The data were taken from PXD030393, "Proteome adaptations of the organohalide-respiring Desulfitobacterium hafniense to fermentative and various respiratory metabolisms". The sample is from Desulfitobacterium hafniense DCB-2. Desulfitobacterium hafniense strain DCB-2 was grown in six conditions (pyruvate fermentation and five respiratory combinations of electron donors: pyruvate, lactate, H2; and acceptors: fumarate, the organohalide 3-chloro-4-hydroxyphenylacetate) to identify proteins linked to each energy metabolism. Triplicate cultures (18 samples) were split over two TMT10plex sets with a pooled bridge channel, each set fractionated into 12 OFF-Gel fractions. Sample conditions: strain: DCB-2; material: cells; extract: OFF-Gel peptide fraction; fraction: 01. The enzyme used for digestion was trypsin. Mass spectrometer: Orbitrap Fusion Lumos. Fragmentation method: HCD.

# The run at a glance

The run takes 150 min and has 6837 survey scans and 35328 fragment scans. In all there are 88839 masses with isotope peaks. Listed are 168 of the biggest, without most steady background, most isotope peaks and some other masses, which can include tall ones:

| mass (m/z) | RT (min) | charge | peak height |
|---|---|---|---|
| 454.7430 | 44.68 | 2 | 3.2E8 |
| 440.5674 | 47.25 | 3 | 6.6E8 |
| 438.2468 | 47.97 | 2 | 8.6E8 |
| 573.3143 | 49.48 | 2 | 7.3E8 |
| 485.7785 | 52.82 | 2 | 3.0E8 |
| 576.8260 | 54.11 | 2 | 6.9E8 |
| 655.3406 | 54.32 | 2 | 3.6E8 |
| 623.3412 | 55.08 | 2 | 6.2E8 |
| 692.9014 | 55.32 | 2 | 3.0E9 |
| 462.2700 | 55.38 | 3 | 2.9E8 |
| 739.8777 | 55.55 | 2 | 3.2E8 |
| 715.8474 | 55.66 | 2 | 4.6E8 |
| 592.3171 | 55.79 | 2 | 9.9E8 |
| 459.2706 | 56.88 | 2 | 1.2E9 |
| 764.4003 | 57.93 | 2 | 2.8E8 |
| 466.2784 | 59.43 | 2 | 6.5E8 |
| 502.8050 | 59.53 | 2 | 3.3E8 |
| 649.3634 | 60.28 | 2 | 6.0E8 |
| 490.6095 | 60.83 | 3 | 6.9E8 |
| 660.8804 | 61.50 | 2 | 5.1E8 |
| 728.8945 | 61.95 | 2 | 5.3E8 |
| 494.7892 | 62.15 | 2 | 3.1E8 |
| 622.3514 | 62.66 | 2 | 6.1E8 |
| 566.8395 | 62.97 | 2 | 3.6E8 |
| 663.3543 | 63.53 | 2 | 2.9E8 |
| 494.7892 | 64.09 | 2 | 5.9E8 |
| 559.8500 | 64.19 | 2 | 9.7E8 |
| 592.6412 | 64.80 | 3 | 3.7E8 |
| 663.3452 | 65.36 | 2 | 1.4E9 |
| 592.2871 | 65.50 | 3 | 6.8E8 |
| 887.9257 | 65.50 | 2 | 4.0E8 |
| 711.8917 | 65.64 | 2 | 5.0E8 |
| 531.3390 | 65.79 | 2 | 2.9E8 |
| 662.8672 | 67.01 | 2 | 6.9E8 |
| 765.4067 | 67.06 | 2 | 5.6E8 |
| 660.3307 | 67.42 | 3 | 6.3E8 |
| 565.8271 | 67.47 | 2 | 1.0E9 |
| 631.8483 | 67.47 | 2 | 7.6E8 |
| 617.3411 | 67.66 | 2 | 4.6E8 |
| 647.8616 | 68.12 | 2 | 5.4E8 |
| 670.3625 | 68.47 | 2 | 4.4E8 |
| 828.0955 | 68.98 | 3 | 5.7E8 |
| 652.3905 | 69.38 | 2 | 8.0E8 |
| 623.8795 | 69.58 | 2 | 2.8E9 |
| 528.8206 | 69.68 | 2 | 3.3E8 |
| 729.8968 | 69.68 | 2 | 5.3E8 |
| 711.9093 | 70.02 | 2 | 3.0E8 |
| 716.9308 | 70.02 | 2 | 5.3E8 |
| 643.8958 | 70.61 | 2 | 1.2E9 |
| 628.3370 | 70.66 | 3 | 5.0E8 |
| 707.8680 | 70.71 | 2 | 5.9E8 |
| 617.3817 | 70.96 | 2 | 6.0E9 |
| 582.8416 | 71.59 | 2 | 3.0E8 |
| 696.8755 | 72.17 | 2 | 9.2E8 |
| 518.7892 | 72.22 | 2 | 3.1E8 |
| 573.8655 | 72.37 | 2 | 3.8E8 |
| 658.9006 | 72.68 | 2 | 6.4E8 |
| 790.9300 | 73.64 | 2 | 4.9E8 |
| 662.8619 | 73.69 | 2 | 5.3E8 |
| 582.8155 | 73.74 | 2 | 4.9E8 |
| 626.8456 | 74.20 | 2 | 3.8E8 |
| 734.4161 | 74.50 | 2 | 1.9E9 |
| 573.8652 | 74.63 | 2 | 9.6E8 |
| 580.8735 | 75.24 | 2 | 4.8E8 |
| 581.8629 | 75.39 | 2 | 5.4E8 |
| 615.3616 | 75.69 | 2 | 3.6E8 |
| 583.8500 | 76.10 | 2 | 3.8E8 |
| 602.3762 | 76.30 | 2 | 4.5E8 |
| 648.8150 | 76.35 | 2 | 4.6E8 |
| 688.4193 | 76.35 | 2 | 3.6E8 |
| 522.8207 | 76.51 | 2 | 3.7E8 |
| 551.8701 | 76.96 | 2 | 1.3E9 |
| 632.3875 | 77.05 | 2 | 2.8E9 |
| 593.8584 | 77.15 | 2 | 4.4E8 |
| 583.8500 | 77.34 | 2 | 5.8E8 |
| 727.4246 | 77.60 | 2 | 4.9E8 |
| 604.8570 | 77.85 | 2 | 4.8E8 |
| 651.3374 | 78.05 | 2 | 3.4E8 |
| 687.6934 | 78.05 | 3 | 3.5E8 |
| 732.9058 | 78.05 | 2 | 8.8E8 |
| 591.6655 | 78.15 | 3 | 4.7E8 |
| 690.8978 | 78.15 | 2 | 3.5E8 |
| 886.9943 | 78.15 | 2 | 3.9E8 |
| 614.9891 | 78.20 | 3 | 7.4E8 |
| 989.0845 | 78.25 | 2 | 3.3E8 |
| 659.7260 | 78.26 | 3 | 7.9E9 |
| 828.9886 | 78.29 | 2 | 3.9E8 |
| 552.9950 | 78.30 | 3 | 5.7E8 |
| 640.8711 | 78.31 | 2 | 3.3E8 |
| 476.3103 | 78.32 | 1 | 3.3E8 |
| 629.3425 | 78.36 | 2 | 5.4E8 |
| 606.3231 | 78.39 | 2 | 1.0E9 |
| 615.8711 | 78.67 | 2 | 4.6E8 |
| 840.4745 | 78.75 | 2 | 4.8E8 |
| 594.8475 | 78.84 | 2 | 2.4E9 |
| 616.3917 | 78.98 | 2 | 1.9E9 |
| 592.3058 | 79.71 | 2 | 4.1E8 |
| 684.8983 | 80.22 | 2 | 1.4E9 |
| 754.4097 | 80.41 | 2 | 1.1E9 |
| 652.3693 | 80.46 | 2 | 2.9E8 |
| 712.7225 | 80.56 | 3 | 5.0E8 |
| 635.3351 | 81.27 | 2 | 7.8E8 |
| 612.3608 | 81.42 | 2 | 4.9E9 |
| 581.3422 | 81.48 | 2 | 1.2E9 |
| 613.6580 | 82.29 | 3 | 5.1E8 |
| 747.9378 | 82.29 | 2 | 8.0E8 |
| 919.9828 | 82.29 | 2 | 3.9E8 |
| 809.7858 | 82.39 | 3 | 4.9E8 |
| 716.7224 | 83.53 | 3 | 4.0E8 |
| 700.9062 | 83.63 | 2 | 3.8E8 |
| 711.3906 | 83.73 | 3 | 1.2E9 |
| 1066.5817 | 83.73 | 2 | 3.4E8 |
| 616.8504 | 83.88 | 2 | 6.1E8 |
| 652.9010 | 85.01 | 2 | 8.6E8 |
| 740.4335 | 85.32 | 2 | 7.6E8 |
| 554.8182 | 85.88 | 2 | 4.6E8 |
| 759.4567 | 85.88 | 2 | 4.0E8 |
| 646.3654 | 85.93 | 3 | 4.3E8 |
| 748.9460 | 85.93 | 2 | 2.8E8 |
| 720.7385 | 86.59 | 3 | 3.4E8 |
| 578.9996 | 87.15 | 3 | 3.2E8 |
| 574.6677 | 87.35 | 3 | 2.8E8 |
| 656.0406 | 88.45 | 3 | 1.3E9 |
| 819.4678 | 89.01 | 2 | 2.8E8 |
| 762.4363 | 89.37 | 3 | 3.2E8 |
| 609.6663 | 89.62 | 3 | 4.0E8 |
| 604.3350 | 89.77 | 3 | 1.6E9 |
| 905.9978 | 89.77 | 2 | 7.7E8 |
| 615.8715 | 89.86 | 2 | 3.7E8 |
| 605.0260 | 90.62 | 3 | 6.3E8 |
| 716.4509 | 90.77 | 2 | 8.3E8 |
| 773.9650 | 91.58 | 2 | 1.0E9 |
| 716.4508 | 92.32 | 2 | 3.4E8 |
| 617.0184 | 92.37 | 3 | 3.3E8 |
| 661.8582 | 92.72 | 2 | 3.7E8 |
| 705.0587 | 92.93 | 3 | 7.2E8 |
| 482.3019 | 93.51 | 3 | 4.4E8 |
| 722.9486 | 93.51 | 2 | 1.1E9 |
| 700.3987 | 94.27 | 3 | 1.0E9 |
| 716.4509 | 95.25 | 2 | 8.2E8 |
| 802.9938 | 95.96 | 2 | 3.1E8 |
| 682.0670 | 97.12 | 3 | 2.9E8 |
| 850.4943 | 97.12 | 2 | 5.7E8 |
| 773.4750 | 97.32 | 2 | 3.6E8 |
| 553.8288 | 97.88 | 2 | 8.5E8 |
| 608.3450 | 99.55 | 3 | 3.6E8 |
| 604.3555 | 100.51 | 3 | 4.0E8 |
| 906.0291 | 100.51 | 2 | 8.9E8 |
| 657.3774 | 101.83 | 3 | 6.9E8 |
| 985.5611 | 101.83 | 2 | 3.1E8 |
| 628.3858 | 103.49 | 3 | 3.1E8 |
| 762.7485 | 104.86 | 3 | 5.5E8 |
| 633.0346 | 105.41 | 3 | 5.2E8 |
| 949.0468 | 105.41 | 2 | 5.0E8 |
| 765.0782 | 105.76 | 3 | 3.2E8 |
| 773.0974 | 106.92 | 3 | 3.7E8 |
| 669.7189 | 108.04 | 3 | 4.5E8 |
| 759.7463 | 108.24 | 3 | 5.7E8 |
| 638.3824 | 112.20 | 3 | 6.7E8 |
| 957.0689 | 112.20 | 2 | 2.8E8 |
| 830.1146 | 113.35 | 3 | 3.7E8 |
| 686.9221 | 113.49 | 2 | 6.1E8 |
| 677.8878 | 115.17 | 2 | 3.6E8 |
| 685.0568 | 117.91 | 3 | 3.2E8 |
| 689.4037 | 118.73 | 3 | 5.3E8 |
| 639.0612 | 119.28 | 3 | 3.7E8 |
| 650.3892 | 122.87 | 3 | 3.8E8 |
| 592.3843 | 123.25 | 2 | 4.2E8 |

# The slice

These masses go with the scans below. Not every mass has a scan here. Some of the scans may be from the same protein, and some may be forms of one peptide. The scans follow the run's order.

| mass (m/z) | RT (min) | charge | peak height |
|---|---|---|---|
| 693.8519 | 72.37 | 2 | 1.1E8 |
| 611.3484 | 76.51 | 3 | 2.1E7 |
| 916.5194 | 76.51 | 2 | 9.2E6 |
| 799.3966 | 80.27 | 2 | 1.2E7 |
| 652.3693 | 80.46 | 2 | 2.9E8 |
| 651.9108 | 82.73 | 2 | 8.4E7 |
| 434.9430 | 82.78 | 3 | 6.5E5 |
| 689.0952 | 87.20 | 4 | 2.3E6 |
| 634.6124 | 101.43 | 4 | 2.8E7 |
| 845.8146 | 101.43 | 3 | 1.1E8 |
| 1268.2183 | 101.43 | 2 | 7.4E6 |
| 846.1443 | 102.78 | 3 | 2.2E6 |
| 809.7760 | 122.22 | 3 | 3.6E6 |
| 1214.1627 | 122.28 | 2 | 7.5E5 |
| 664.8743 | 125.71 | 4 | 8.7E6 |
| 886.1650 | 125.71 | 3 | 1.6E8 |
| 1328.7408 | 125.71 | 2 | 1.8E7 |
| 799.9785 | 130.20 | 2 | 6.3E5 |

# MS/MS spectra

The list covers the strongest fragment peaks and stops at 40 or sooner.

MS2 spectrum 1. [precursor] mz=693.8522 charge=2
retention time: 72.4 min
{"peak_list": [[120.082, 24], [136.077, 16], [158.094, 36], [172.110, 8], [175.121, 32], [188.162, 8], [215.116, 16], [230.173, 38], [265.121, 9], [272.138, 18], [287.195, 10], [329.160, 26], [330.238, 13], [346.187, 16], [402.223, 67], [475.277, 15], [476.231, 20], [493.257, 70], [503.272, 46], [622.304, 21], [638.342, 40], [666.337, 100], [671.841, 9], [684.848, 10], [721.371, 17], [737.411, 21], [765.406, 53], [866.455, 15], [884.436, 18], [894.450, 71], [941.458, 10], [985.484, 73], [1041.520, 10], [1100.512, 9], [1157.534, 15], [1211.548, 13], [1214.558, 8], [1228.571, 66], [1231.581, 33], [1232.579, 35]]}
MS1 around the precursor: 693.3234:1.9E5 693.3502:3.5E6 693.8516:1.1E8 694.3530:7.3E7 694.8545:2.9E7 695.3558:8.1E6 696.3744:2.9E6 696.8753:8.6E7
Possible sequences: {"[TMT6plex]-GDTYVEFGGGR": 0.99}
Fragment matches:
m/z 175.12: y1
m/z 346.19: y4
m/z 493.26: y5
m/z 622.30: y6
m/z 721.37: y7
m/z 884.44: y8
m/z 985.48: y9
m/z 1100.51: y10
m/z 287.20: b1
m/z 402.22: b2
m/z 503.27: b3
m/z 666.34: b4
m/z 765.41: b5
m/z 894.45: b6
m/z 1041.52: b7
m/z 158.09: y1-NH3
m/z 215.12: y2-NH3
m/z 272.14: y3-NH3
m/z 329.16: y4-NH3
m/z 476.23: y5-NH3
m/z 475.28: a3
m/z 638.34: a4
m/z 737.41: a5
m/z 866.46: a6
m/z 684.85: prec-H2O^2+
m/z 265.12: int TY
m/z 120.08: imm F
m/z 136.08: imm Y
m/z 230.17: cleaved tag

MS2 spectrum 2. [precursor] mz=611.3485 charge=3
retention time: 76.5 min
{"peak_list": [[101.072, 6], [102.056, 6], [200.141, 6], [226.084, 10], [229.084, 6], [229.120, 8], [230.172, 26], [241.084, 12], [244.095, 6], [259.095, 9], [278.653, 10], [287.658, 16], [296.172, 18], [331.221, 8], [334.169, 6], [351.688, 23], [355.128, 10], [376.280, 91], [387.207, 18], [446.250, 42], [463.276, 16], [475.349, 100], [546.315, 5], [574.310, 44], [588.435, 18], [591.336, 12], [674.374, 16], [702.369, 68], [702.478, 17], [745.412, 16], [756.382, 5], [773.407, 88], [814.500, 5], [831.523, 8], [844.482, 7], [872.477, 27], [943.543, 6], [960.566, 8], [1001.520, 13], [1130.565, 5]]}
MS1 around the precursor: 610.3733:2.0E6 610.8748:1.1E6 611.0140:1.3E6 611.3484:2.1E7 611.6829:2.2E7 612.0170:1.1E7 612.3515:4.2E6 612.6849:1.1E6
Possible sequences: {"[TMT6plex]-TDQQAVEENLVK[TMT6plex]": 0.99}
Fragment matches:
m/z 376.28: y1
m/z 475.35: y2
m/z 588.44: y3
m/z 702.48: y4
m/z 831.52: y5
m/z 960.57: y6
m/z 331.22: b1
m/z 446.25: b2
m/z 574.31: b3
m/z 702.37: b4
m/z 773.41: b5
m/z 872.48: b6
m/z 1001.52: b7
m/z 1130.57: b8
m/z 814.50: y5-NH3
m/z 943.54: y6-NH3
m/z 756.38: b5-NH3
m/z 546.32: a3
m/z 674.37: a4
m/z 745.41: a5
m/z 844.48: a6
m/z 229.12: int VE
m/z 241.08: int EE-H2O
m/z 244.10: int DQ
m/z 259.10: int EE
m/z 101.07: imm Q
m/z 102.06: imm E
m/z 230.17: cleaved tag

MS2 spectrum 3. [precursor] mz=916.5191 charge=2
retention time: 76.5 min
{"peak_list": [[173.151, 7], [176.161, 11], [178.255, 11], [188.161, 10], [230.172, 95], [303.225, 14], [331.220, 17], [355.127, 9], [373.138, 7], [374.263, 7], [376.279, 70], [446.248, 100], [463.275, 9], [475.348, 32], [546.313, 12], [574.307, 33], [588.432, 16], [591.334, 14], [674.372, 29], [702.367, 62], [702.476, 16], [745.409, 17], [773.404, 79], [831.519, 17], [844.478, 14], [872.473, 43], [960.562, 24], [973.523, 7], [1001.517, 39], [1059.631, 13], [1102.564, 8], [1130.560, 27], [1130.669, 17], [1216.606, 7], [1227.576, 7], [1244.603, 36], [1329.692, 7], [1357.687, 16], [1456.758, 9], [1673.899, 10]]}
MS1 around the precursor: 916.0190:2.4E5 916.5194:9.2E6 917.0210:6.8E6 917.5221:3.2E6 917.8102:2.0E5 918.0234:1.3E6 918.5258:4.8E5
The same neutral mass as scan 2, at another charge and at about the same time. Recurring here: scan 2's b7, b8, y1, y2, y3, y4, y5 and y6.
Possible sequences: {"[TMT6plex]-TDQQAVEENLVK[TMT6plex]": 0.99}
Fragment matches:
m/z 376.28: y1
m/z 475.35: y2
m/z 588.43: y3
m/z 702.48: y4
m/z 831.52: y5
m/z 960.56: y6
m/z 1059.63: y7
m/z 1130.67: y8
m/z 331.22: b1
m/z 446.25: b2
m/z 574.31: b3
m/z 702.37: b4
m/z 773.40: b5
m/z 872.47: b6
m/z 1001.52: b7
m/z 1130.56: b8
m/z 1244.60: b9
m/z 1357.69: b10
m/z 1456.76: b11
m/z 1227.58: b9-NH3
m/z 303.23: a1
m/z 546.31: a3
m/z 674.37: a4
m/z 745.41: a5
m/z 844.48: a6
m/z 973.52: a7
m/z 1102.56: a8
m/z 1216.61: a9
m/z 1329.69: a10
m/z 355.13: int EEN-H2O
m/z 373.14: int EEN
m/z 230.17: cleaved tag

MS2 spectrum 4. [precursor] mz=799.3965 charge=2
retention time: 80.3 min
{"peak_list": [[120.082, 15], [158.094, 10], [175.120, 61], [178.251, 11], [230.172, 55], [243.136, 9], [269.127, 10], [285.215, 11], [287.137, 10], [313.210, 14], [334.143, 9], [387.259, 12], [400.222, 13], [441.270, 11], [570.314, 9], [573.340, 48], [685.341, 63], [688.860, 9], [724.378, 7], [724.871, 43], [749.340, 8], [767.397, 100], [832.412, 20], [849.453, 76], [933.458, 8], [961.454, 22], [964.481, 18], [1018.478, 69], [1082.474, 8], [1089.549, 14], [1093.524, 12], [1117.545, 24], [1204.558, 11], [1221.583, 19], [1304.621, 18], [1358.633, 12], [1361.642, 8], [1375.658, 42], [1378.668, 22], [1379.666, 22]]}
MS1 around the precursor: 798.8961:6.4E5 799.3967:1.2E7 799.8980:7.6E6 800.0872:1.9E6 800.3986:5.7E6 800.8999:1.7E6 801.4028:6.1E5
Possible sequences: {"[TMT6plex]-M[Oxidation]QEDFEGVLER": 0.99}
Fragment matches:
m/z 175.12: y1
m/z 573.34: y5
m/z 849.45: y7
m/z 964.48: y8
m/z 1093.52: y9
m/z 1221.58: y10
m/z 749.34: b4
m/z 1082.47: b7
m/z 158.09: y1-NH3
m/z 287.14: y2-NH3
m/z 400.22: y3-NH3
m/z 1204.56: y10-NH3
m/z 441.27: b2-CH4SO
m/z 570.31: b3-CH4SO
m/z 685.34: b4-CH4SO
m/z 832.41: b5-CH4SO
m/z 961.45: b6-CH4SO
m/z 1018.48: b7-CH4SO
m/z 1117.55: b8-CH4SO
m/z 767.40: prec-CH4SO^2+
m/z 243.14: int LE
m/z 334.14: int FEG
m/z 120.08: imm F
m/z 230.17: cleaved tag

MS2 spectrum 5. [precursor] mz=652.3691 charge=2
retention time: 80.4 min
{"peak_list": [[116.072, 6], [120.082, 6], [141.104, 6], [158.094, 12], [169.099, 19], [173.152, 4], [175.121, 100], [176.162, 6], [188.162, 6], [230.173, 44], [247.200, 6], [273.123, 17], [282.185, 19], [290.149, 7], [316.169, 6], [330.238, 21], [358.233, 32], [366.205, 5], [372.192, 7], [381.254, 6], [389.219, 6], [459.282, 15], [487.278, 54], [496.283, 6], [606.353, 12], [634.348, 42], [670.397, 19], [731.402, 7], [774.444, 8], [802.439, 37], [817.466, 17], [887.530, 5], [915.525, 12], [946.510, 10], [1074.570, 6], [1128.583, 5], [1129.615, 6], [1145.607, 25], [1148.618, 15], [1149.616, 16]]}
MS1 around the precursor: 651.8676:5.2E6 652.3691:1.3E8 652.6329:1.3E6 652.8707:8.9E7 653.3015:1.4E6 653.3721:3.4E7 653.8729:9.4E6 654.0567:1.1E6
Possible sequences: {"[TMT6plex]-QEFPAIVDR": 0.99}
Fragment matches:
m/z 175.12: y1
m/z 290.15: y2
m/z 389.22: y3
m/z 670.40: y6
m/z 817.47: y7
m/z 946.51: y8
m/z 358.23: b1
m/z 487.28: b2
m/z 634.35: b3
m/z 731.40: b4
m/z 802.44: b5
m/z 915.53: b6
m/z 1129.62: b8
m/z 158.09: y1-NH3
m/z 273.12: y2-NH3
m/z 372.19: y3-NH3
m/z 330.24: a1
m/z 459.28: a2
m/z 606.35: a3
m/z 774.44: a5
m/z 887.53: a6
m/z 141.10: int PA-CO
m/z 169.10: int PA
m/z 282.19: int PAI
m/z 316.17: int FPA
m/z 381.25: int PAIV
m/z 496.28: int PAIVD
m/z 120.08: imm F
m/z 230.17: cleaved tag

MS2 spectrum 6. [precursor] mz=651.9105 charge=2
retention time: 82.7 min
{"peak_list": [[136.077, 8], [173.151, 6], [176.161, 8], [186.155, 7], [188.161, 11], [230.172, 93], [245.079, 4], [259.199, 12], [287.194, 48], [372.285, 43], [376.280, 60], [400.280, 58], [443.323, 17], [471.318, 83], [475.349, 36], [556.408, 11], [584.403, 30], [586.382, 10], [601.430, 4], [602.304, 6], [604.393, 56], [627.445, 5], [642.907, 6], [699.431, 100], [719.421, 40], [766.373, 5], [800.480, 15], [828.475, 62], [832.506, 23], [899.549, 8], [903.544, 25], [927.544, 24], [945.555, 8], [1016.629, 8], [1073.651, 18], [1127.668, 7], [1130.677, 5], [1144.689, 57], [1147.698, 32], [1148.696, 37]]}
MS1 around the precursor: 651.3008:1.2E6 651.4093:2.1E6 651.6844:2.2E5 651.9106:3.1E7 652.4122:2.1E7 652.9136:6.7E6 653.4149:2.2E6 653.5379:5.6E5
Possible sequences: {"[TMT6plex]-GLAIDEVK[TMT6plex]": 0.99}
Fragment matches:
m/z 376.28: y1
m/z 475.35: y2
m/z 604.39: y3
m/z 719.42: y4
m/z 832.51: y5
m/z 903.54: y6
m/z 1016.63: y7
m/z 287.19: b1
m/z 400.28: b2
m/z 471.32: b3
m/z 584.40: b4
m/z 699.43: b5
m/z 828.48: b6
m/z 927.54: b7
m/z 586.38: y3-H2O
m/z 259.20: a1
m/z 372.29: a2
m/z 443.32: a3
m/z 556.41: a4
m/z 800.48: a6
m/z 899.55: a7
m/z 642.91: prec-H2O^2+
m/z 245.08: int DE
m/z 230.17: cleaved tag

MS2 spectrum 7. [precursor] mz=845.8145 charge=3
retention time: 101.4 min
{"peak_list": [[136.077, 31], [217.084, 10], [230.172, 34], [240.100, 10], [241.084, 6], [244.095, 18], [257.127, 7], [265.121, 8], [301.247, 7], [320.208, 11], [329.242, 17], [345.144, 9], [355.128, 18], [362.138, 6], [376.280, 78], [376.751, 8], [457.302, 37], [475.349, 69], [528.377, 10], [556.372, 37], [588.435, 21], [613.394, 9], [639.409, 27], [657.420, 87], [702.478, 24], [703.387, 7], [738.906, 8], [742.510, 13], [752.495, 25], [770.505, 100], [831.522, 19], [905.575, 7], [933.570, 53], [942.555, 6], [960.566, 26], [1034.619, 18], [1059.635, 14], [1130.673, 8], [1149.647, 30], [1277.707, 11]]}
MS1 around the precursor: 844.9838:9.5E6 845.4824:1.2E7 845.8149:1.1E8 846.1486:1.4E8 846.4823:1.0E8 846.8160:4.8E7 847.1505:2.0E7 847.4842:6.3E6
Relative to scan 2, the neutral mass is about 703.40 Da heavier. The peaks in common include that scan's y1, y2, y3, y4, y5 and y6. Moved by the same mass: scan 2's b1 to 1034.62 (b7 here), b2 to 1149.65 (b8 here), b3 to 1277.71 (b9 here).
Possible sequences: {"[TMT6plex]-VQVTIYTDQQAVEENLVK[TMT6plex]": 0.99}
Fragment matches:
m/z 376.28: y1
m/z 475.35: y2
m/z 588.44: y3
m/z 702.48: y4
m/z 831.52: y5
m/z 960.57: y6
m/z 1059.64: y7
m/z 1130.67: y8
m/z 329.24: b1
m/z 457.30: b2
m/z 556.37: b3
m/z 657.42: b4
m/z 770.51: b5
m/z 933.57: b6
m/z 1034.62: b7
m/z 1149.65: b8
m/z 1277.71: b9
m/z 942.56: y6-H2O
m/z 639.41: b4-H2O
m/z 752.50: b5-H2O
m/z 301.25: a1
m/z 528.38: a3
m/z 742.51: a5
m/z 905.58: a6
m/z 217.08: int TD
m/z 244.10: int DQ
m/z 257.13: int QQ
m/z 265.12: int YT
m/z 345.14: int TDQ
m/z 136.08: imm Y
m/z 230.17: cleaved tag

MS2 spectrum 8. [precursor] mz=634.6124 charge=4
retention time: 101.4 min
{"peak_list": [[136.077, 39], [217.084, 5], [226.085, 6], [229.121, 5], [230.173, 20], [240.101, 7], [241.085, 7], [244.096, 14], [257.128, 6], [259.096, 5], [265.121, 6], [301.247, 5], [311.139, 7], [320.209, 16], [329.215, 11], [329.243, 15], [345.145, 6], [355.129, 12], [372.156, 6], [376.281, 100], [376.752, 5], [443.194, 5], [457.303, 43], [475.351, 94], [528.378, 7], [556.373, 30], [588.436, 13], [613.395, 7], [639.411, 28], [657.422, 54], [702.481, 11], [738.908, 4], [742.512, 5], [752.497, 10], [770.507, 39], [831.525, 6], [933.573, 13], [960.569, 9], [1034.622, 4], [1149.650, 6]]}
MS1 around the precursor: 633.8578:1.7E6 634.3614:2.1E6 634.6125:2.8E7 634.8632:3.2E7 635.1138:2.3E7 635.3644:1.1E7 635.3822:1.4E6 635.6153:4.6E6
The same neutral mass as scan 7, at another charge and at about the same time. Shared peaks include scan 7's b7, b8, y1, y2, y3, y4, y5 and y6.
Possible sequences: {"[TMT6plex]-VQVTIYTDQQAVEENLVK[TMT6plex]": 0.99}
Fragment matches:
m/z 376.28: y1
m/z 475.35: y2
m/z 588.44: y3
m/z 702.48: y4
m/z 831.53: y5
m/z 960.57: y6
m/z 329.24: b1
m/z 457.30: b2
m/z 556.37: b3
m/z 657.42: b4
m/z 770.51: b5
m/z 933.57: b6
m/z 1034.62: b7
m/z 1149.65: b8
m/z 639.41: b4-H2O
m/z 752.50: b5-H2O
m/z 301.25: a1
m/z 528.38: a3
m/z 742.51: a5
m/z 217.08: int TD
m/z 229.12: int VE
m/z 241.09: int EE-H2O
m/z 244.10: int DQ
m/z 257.13: int QQ
m/z 259.10: int EE
m/z 265.12: int YT
m/z 345.15: int TDQ
m/z 372.16: int DQQ
m/z 443.19: int DQQA
m/z 136.08: imm Y
m/z 230.17: cleaved tag

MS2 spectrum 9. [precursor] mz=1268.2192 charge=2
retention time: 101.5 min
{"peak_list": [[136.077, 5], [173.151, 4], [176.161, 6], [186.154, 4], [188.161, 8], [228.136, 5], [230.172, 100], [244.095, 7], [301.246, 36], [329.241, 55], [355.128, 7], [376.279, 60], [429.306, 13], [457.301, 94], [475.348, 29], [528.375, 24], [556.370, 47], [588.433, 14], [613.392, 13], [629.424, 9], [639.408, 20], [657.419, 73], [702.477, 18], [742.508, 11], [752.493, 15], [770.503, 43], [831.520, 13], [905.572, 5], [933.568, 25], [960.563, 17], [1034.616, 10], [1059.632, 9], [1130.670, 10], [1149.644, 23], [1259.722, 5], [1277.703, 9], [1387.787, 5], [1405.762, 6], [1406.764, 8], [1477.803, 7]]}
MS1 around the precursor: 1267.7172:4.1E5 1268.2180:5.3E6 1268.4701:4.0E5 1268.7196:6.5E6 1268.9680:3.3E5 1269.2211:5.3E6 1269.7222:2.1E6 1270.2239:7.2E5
The same neutral mass as scan 7, at another charge and at about the same time. The peaks in common include that scan's y1, y2, y3, y4, y5, y6, y7 and y8.
Possible sequences: {"[TMT6plex]-VQVTIYTDQQAVEENLVK[TMT6plex]": 0.99}
Fragment matches:
m/z 376.28: y1
m/z 475.35: y2
m/z 588.43: y3
m/z 702.48: y4
m/z 831.52: y5
m/z 960.56: y6
m/z 1059.63: y7
m/z 1130.67: y8
m/z 329.24: b1
m/z 457.30: b2
m/z 556.37: b3
m/z 657.42: b4
m/z 770.50: b5
m/z 933.57: b6
m/z 1034.62: b7
m/z 1149.64: b8
m/z 1277.70: b9
m/z 1405.76: b10
m/z 639.41: b4-H2O
m/z 752.49: b5-H2O
m/z 301.25: a1
m/z 429.31: a2
m/z 528.38: a3
m/z 629.42: a4
m/z 742.51: a5
m/z 905.57: a6
m/z 228.14: int QV
m/z 244.10: int DQ
m/z 136.08: imm Y
m/z 230.17: cleaved tag
m/z 1406.76: b10 13C

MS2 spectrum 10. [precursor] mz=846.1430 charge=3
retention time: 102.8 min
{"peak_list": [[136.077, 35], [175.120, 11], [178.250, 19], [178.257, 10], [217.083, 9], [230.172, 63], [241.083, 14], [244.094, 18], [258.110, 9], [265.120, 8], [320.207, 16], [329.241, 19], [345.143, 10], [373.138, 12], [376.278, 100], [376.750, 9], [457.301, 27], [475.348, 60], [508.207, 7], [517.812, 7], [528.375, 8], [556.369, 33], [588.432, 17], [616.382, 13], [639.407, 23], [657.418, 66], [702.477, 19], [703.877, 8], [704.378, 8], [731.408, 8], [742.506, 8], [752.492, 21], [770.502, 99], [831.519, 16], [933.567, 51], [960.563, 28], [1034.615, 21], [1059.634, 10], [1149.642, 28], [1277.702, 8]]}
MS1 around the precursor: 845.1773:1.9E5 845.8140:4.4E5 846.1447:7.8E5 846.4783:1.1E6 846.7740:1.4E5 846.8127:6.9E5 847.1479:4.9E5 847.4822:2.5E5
Against scan 9, this peptide measures about 0.98 Da heavier. The peaks in common include that scan's b9, y1, y2, y3, y4, y5, y6 and y7.
Possible sequences: {"[TMT6plex]-VQVTIYTDQQ[Deamidated]AVEENLVK[TMT6plex]": 0.90, "[TMT6plex]-VQVTIYTDQ[Deamidated]QAVEENLVK[TMT6plex]": 0.05}
Fragment matches, assuming the first:
m/z 376.28: y1
m/z 475.35: y2
m/z 588.43: y3
m/z 702.48: y4
m/z 831.52: y5
m/z 960.56: y6
m/z 1059.63: y7
m/z 329.24: b1
m/z 457.30: b2
m/z 556.37: b3
m/z 657.42: b4
m/z 770.50: b5
m/z 933.57: b6
m/z 1034.62: b7
m/z 1149.64: b8
m/z 1277.70: b9
m/z 639.41: b4-H2O
m/z 752.49: b5-H2O
m/z 528.38: a3
m/z 742.51: a5
m/z 217.08: int TD
m/z 244.09: int DQ
m/z 258.11: int QQ[Deamidated]
m/z 265.12: int YT
m/z 345.14: int TDQ
m/z 373.14: int DQQ[Deamidated]
m/z 508.21: int YTDQ
m/z 136.08: imm Y
m/z 230.17: cleaved tag

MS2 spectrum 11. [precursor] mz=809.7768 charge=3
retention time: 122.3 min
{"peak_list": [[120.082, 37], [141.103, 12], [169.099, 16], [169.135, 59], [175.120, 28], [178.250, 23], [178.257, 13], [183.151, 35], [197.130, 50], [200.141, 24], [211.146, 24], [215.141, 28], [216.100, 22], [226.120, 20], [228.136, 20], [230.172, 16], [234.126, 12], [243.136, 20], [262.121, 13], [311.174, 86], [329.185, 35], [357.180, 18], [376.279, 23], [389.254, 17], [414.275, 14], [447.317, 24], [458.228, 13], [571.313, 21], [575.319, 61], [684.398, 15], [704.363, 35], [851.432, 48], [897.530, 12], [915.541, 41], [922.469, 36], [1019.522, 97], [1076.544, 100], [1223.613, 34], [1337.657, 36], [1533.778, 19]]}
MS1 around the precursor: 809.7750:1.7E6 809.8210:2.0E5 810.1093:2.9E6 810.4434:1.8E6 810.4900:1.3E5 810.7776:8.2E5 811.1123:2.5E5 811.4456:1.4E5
Possible sequences: {"LTNIEIPIPVNFGPAFEGETIR": 0.99}
Fragment matches:
m/z 175.12: y1
m/z 389.25: y3
m/z 575.32: y5
m/z 704.36: y6
m/z 851.43: y7
m/z 922.47: y8
m/z 1019.52: y9
m/z 1076.54: y10
m/z 1223.61: y11
m/z 1337.66: y12
m/z 1533.78: y14
m/z 215.14: b2
m/z 329.19: b3
m/z 571.31: b5
m/z 684.40: b6
m/z 197.13: b2-H2O
m/z 311.17: b3-H2O
m/z 141.10: int PA-CO
m/z 169.10: int PA
m/z 183.15: int IP-CO
m/z 200.14: int NI-CO
m/z 211.15: int IP
m/z 216.10: int TN
m/z 226.12: int GPA
m/z 228.14: int NI
m/z 234.13: int NF-CO
m/z 243.14: int IE
m/z 262.12: int NF
m/z 357.18: int NIE
m/z 458.23: int TNIE
m/z 120.08: imm F

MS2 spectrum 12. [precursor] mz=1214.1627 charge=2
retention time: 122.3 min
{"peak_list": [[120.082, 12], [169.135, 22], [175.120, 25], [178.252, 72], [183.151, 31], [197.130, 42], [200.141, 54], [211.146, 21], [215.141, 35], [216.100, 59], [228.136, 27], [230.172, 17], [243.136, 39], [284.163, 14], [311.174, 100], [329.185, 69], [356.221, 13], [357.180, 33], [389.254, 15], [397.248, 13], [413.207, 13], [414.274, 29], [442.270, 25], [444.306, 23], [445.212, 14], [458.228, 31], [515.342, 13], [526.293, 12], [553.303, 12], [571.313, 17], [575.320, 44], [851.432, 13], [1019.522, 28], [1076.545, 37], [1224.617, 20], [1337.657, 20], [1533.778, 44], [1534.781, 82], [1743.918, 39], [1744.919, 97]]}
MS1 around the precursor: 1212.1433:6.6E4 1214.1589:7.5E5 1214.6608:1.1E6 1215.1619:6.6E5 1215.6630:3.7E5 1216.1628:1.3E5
Same neutral mass as scan 11, in a different charge state and at about the same time. The peaks in common include that scan's y1, y3, y5, y7, y9, y10, y12 and y14.
Possible sequences: {"LTNIEIPIPVNFGPAFEGETIR": 0.99}
Fragment matches:
m/z 175.12: y1
m/z 389.25: y3
m/z 575.32: y5
m/z 851.43: y7
m/z 1019.52: y9
m/z 1076.55: y10
m/z 1337.66: y12
m/z 1533.78: y14
m/z 1743.92: y16
m/z 215.14: b2
m/z 329.19: b3
m/z 442.27: b4
m/z 571.31: b5
m/z 197.13: b2-H2O
m/z 311.17: b3-H2O
m/z 553.30: b5-H2O
m/z 414.27: a4
m/z 183.15: int IP-CO
m/z 200.14: int NI-CO
m/z 211.15: int IP
m/z 216.10: int TN
m/z 228.14: int NI
m/z 243.14: int IE
m/z 356.22: int IEI
m/z 357.18: int NIE
m/z 445.21: int PAFE
m/z 458.23: int TNIE
m/z 120.08: imm F

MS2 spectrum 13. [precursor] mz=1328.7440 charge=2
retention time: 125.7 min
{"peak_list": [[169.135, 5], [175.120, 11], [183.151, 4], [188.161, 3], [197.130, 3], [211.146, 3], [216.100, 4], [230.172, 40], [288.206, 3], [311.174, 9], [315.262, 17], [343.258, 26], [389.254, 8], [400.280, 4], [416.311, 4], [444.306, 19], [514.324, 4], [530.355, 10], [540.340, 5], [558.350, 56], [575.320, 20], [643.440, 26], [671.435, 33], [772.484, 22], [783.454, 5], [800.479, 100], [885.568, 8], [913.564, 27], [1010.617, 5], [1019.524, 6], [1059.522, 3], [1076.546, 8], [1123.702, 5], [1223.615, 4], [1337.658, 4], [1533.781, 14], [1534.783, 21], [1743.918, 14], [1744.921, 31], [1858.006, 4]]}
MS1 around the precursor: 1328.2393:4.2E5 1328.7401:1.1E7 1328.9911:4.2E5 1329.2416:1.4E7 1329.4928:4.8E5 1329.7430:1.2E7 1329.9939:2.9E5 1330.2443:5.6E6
Compared with scan 12, the neutral mass is about 229.16 Da heavier. The peaks in common include that scan's y1, y3, y5, y9, y10, y12, y14 and y16. Shifted by that mass: scan 12's b2 to 444.31, b3 to 558.35, b4 to 671.44, b5 to 800.48.
Possible sequences: {"[TMT6plex]-LTNIEIPIPVNFGPAFEGETIR": 0.99}
Fragment matches:
m/z 175.12: y1
m/z 288.21: y2
m/z 389.25: y3
m/z 575.32: y5
m/z 1019.52: y9
m/z 1076.55: y10
m/z 1223.62: y11
m/z 1337.66: y12
m/z 1533.78: y14
m/z 1743.92: y16
m/z 343.26: b1
m/z 444.31: b2
m/z 558.35: b3
m/z 671.44: b4
m/z 800.48: b5
m/z 913.56: b6
m/z 1010.62: b7
m/z 1123.70: b8
m/z 1059.52: y10-NH3
m/z 540.34: b3-H2O
m/z 783.45: b5-NH3
m/z 315.26: a1
m/z 416.31: a2
m/z 530.36: a3
m/z 643.44: a4
m/z 772.48: a5
m/z 885.57: a6
m/z 169.14: int PV-CO
m/z 183.15: int IP-CO
m/z 197.13: int PV
m/z 211.15: int IP
m/z 216.10: int TN
m/z 311.17: int PVN
m/z 230.17: cleaved tag
m/z 1534.78: y14 13C

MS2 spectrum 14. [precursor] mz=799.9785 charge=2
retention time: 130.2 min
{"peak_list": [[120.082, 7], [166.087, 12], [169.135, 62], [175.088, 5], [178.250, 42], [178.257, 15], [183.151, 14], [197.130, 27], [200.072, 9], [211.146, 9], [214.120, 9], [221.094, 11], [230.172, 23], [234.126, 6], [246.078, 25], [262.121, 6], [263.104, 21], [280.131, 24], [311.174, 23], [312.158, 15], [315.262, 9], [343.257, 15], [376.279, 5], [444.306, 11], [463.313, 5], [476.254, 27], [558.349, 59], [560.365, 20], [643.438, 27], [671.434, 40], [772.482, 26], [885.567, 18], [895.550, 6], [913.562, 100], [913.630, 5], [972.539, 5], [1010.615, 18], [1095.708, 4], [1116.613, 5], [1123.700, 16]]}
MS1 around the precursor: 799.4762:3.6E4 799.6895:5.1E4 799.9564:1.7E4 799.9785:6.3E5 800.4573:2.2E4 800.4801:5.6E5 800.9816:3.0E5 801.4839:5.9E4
Against scan 13, this peptide measures about 1057.53 Da lighter. Shared peaks include scan 13's b1, b2, b3, b4, b6, b7 and b8. Shifted by that mass: that scan's y11 to 166.09 (y1 here), y12 to 280.13 (y2 here), y14 to 476.25 (y4 here).
Possible sequences: {"[TMT6plex]-LTNIEIPIPVNF": 0.99}
Fragment matches:
m/z 166.09: y1
m/z 280.13: y2
m/z 476.25: y4
m/z 343.26: b1
m/z 444.31: b2
m/z 558.35: b3
m/z 671.43: b4
m/z 913.56: b6
m/z 1010.62: b7
m/z 1123.70: b8
m/z 262.12: y2-H2O
m/z 263.10: y2-NH3
m/z 895.55: b6-H2O
m/z 315.26: a1
m/z 643.44: a4
m/z 885.57: a6
m/z 1095.71: a8
m/z 169.14: int PV-CO
m/z 183.15: int IP-CO
m/z 197.13: int PV
m/z 211.15: int IP
m/z 214.12: int VN
m/z 311.17: int PVN
m/z 120.08: imm F
m/z 230.17: cleaved tag

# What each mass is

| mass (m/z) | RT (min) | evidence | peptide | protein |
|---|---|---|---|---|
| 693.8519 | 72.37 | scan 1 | [TMT6plex]-GDTYVEFGGGR | CO-methylating acetyl-CoA synthase (B8FXA2) |
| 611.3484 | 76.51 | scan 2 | [TMT6plex]-TDQQAVEENLVK[TMT6plex] | CO-methylating acetyl-CoA synthase (B8FXA2) |
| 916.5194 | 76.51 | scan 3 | [TMT6plex]-TDQQAVEENLVK[TMT6plex] | CO-methylating acetyl-CoA synthase (B8FXA2) |
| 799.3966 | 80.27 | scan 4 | [TMT6plex]-M[Oxidation]QEDFEGVLER | CO-methylating acetyl-CoA synthase (B8FXA2) |
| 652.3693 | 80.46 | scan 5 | [TMT6plex]-QEFPAIVDR | CO-methylating acetyl-CoA synthase (B8FXA2) |
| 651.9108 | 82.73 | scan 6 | [TMT6plex]-GLAIDEVK[TMT6plex] | CO-methylating acetyl-CoA synthase (B8FXA2) |
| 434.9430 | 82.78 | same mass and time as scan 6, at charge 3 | [TMT6plex]-GLAIDEVK[TMT6plex] | CO-methylating acetyl-CoA synthase (B8FXA2) |
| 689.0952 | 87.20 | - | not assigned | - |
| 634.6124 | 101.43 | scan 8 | [TMT6plex]-VQVTIYTDQQAVEENLVK[TMT6plex] | CO-methylating acetyl-CoA synthase (B8FXA2) |
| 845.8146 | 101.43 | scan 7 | [TMT6plex]-VQVTIYTDQQAVEENLVK[TMT6plex] | CO-methylating acetyl-CoA synthase (B8FXA2) |
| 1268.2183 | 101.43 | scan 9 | [TMT6plex]-VQVTIYTDQQAVEENLVK[TMT6plex] | CO-methylating acetyl-CoA synthase (B8FXA2) |
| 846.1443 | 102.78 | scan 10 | [TMT6plex]-VQVTIYTDQQ[Deamidated]AVEENLVK[TMT6plex] (site uncertain) | CO-methylating acetyl-CoA synthase (B8FXA2) |
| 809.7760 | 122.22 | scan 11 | LTNIEIPIPVNFGPAFEGETIR | CO-methylating acetyl-CoA synthase (B8FXA2) |
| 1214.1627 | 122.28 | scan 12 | LTNIEIPIPVNFGPAFEGETIR | CO-methylating acetyl-CoA synthase (B8FXA2) |
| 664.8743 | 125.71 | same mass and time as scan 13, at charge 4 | [TMT6plex]-LTNIEIPIPVNFGPAFEGETIR | CO-methylating acetyl-CoA synthase (B8FXA2) |
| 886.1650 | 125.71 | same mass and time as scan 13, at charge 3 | [TMT6plex]-LTNIEIPIPVNFGPAFEGETIR | CO-methylating acetyl-CoA synthase (B8FXA2) |
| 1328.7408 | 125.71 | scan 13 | [TMT6plex]-LTNIEIPIPVNFGPAFEGETIR | CO-methylating acetyl-CoA synthase (B8FXA2) |
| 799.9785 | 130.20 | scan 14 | [TMT6plex]-LTNIEIPIPVNF | CO-methylating acetyl-CoA synthase (B8FXA2) |

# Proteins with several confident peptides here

- Scans 1, 2, 3, 4, 5, 6, 7, 8, 9, 10, 11, 12, 13 and 14: 8 peptides of CO-methylating acetyl-CoA synthase (Dhaf_2797, B8FXA2). These scans cover residues 310-331, 333-343, 392-402, 451-477 and 551-558 of its 726 residues.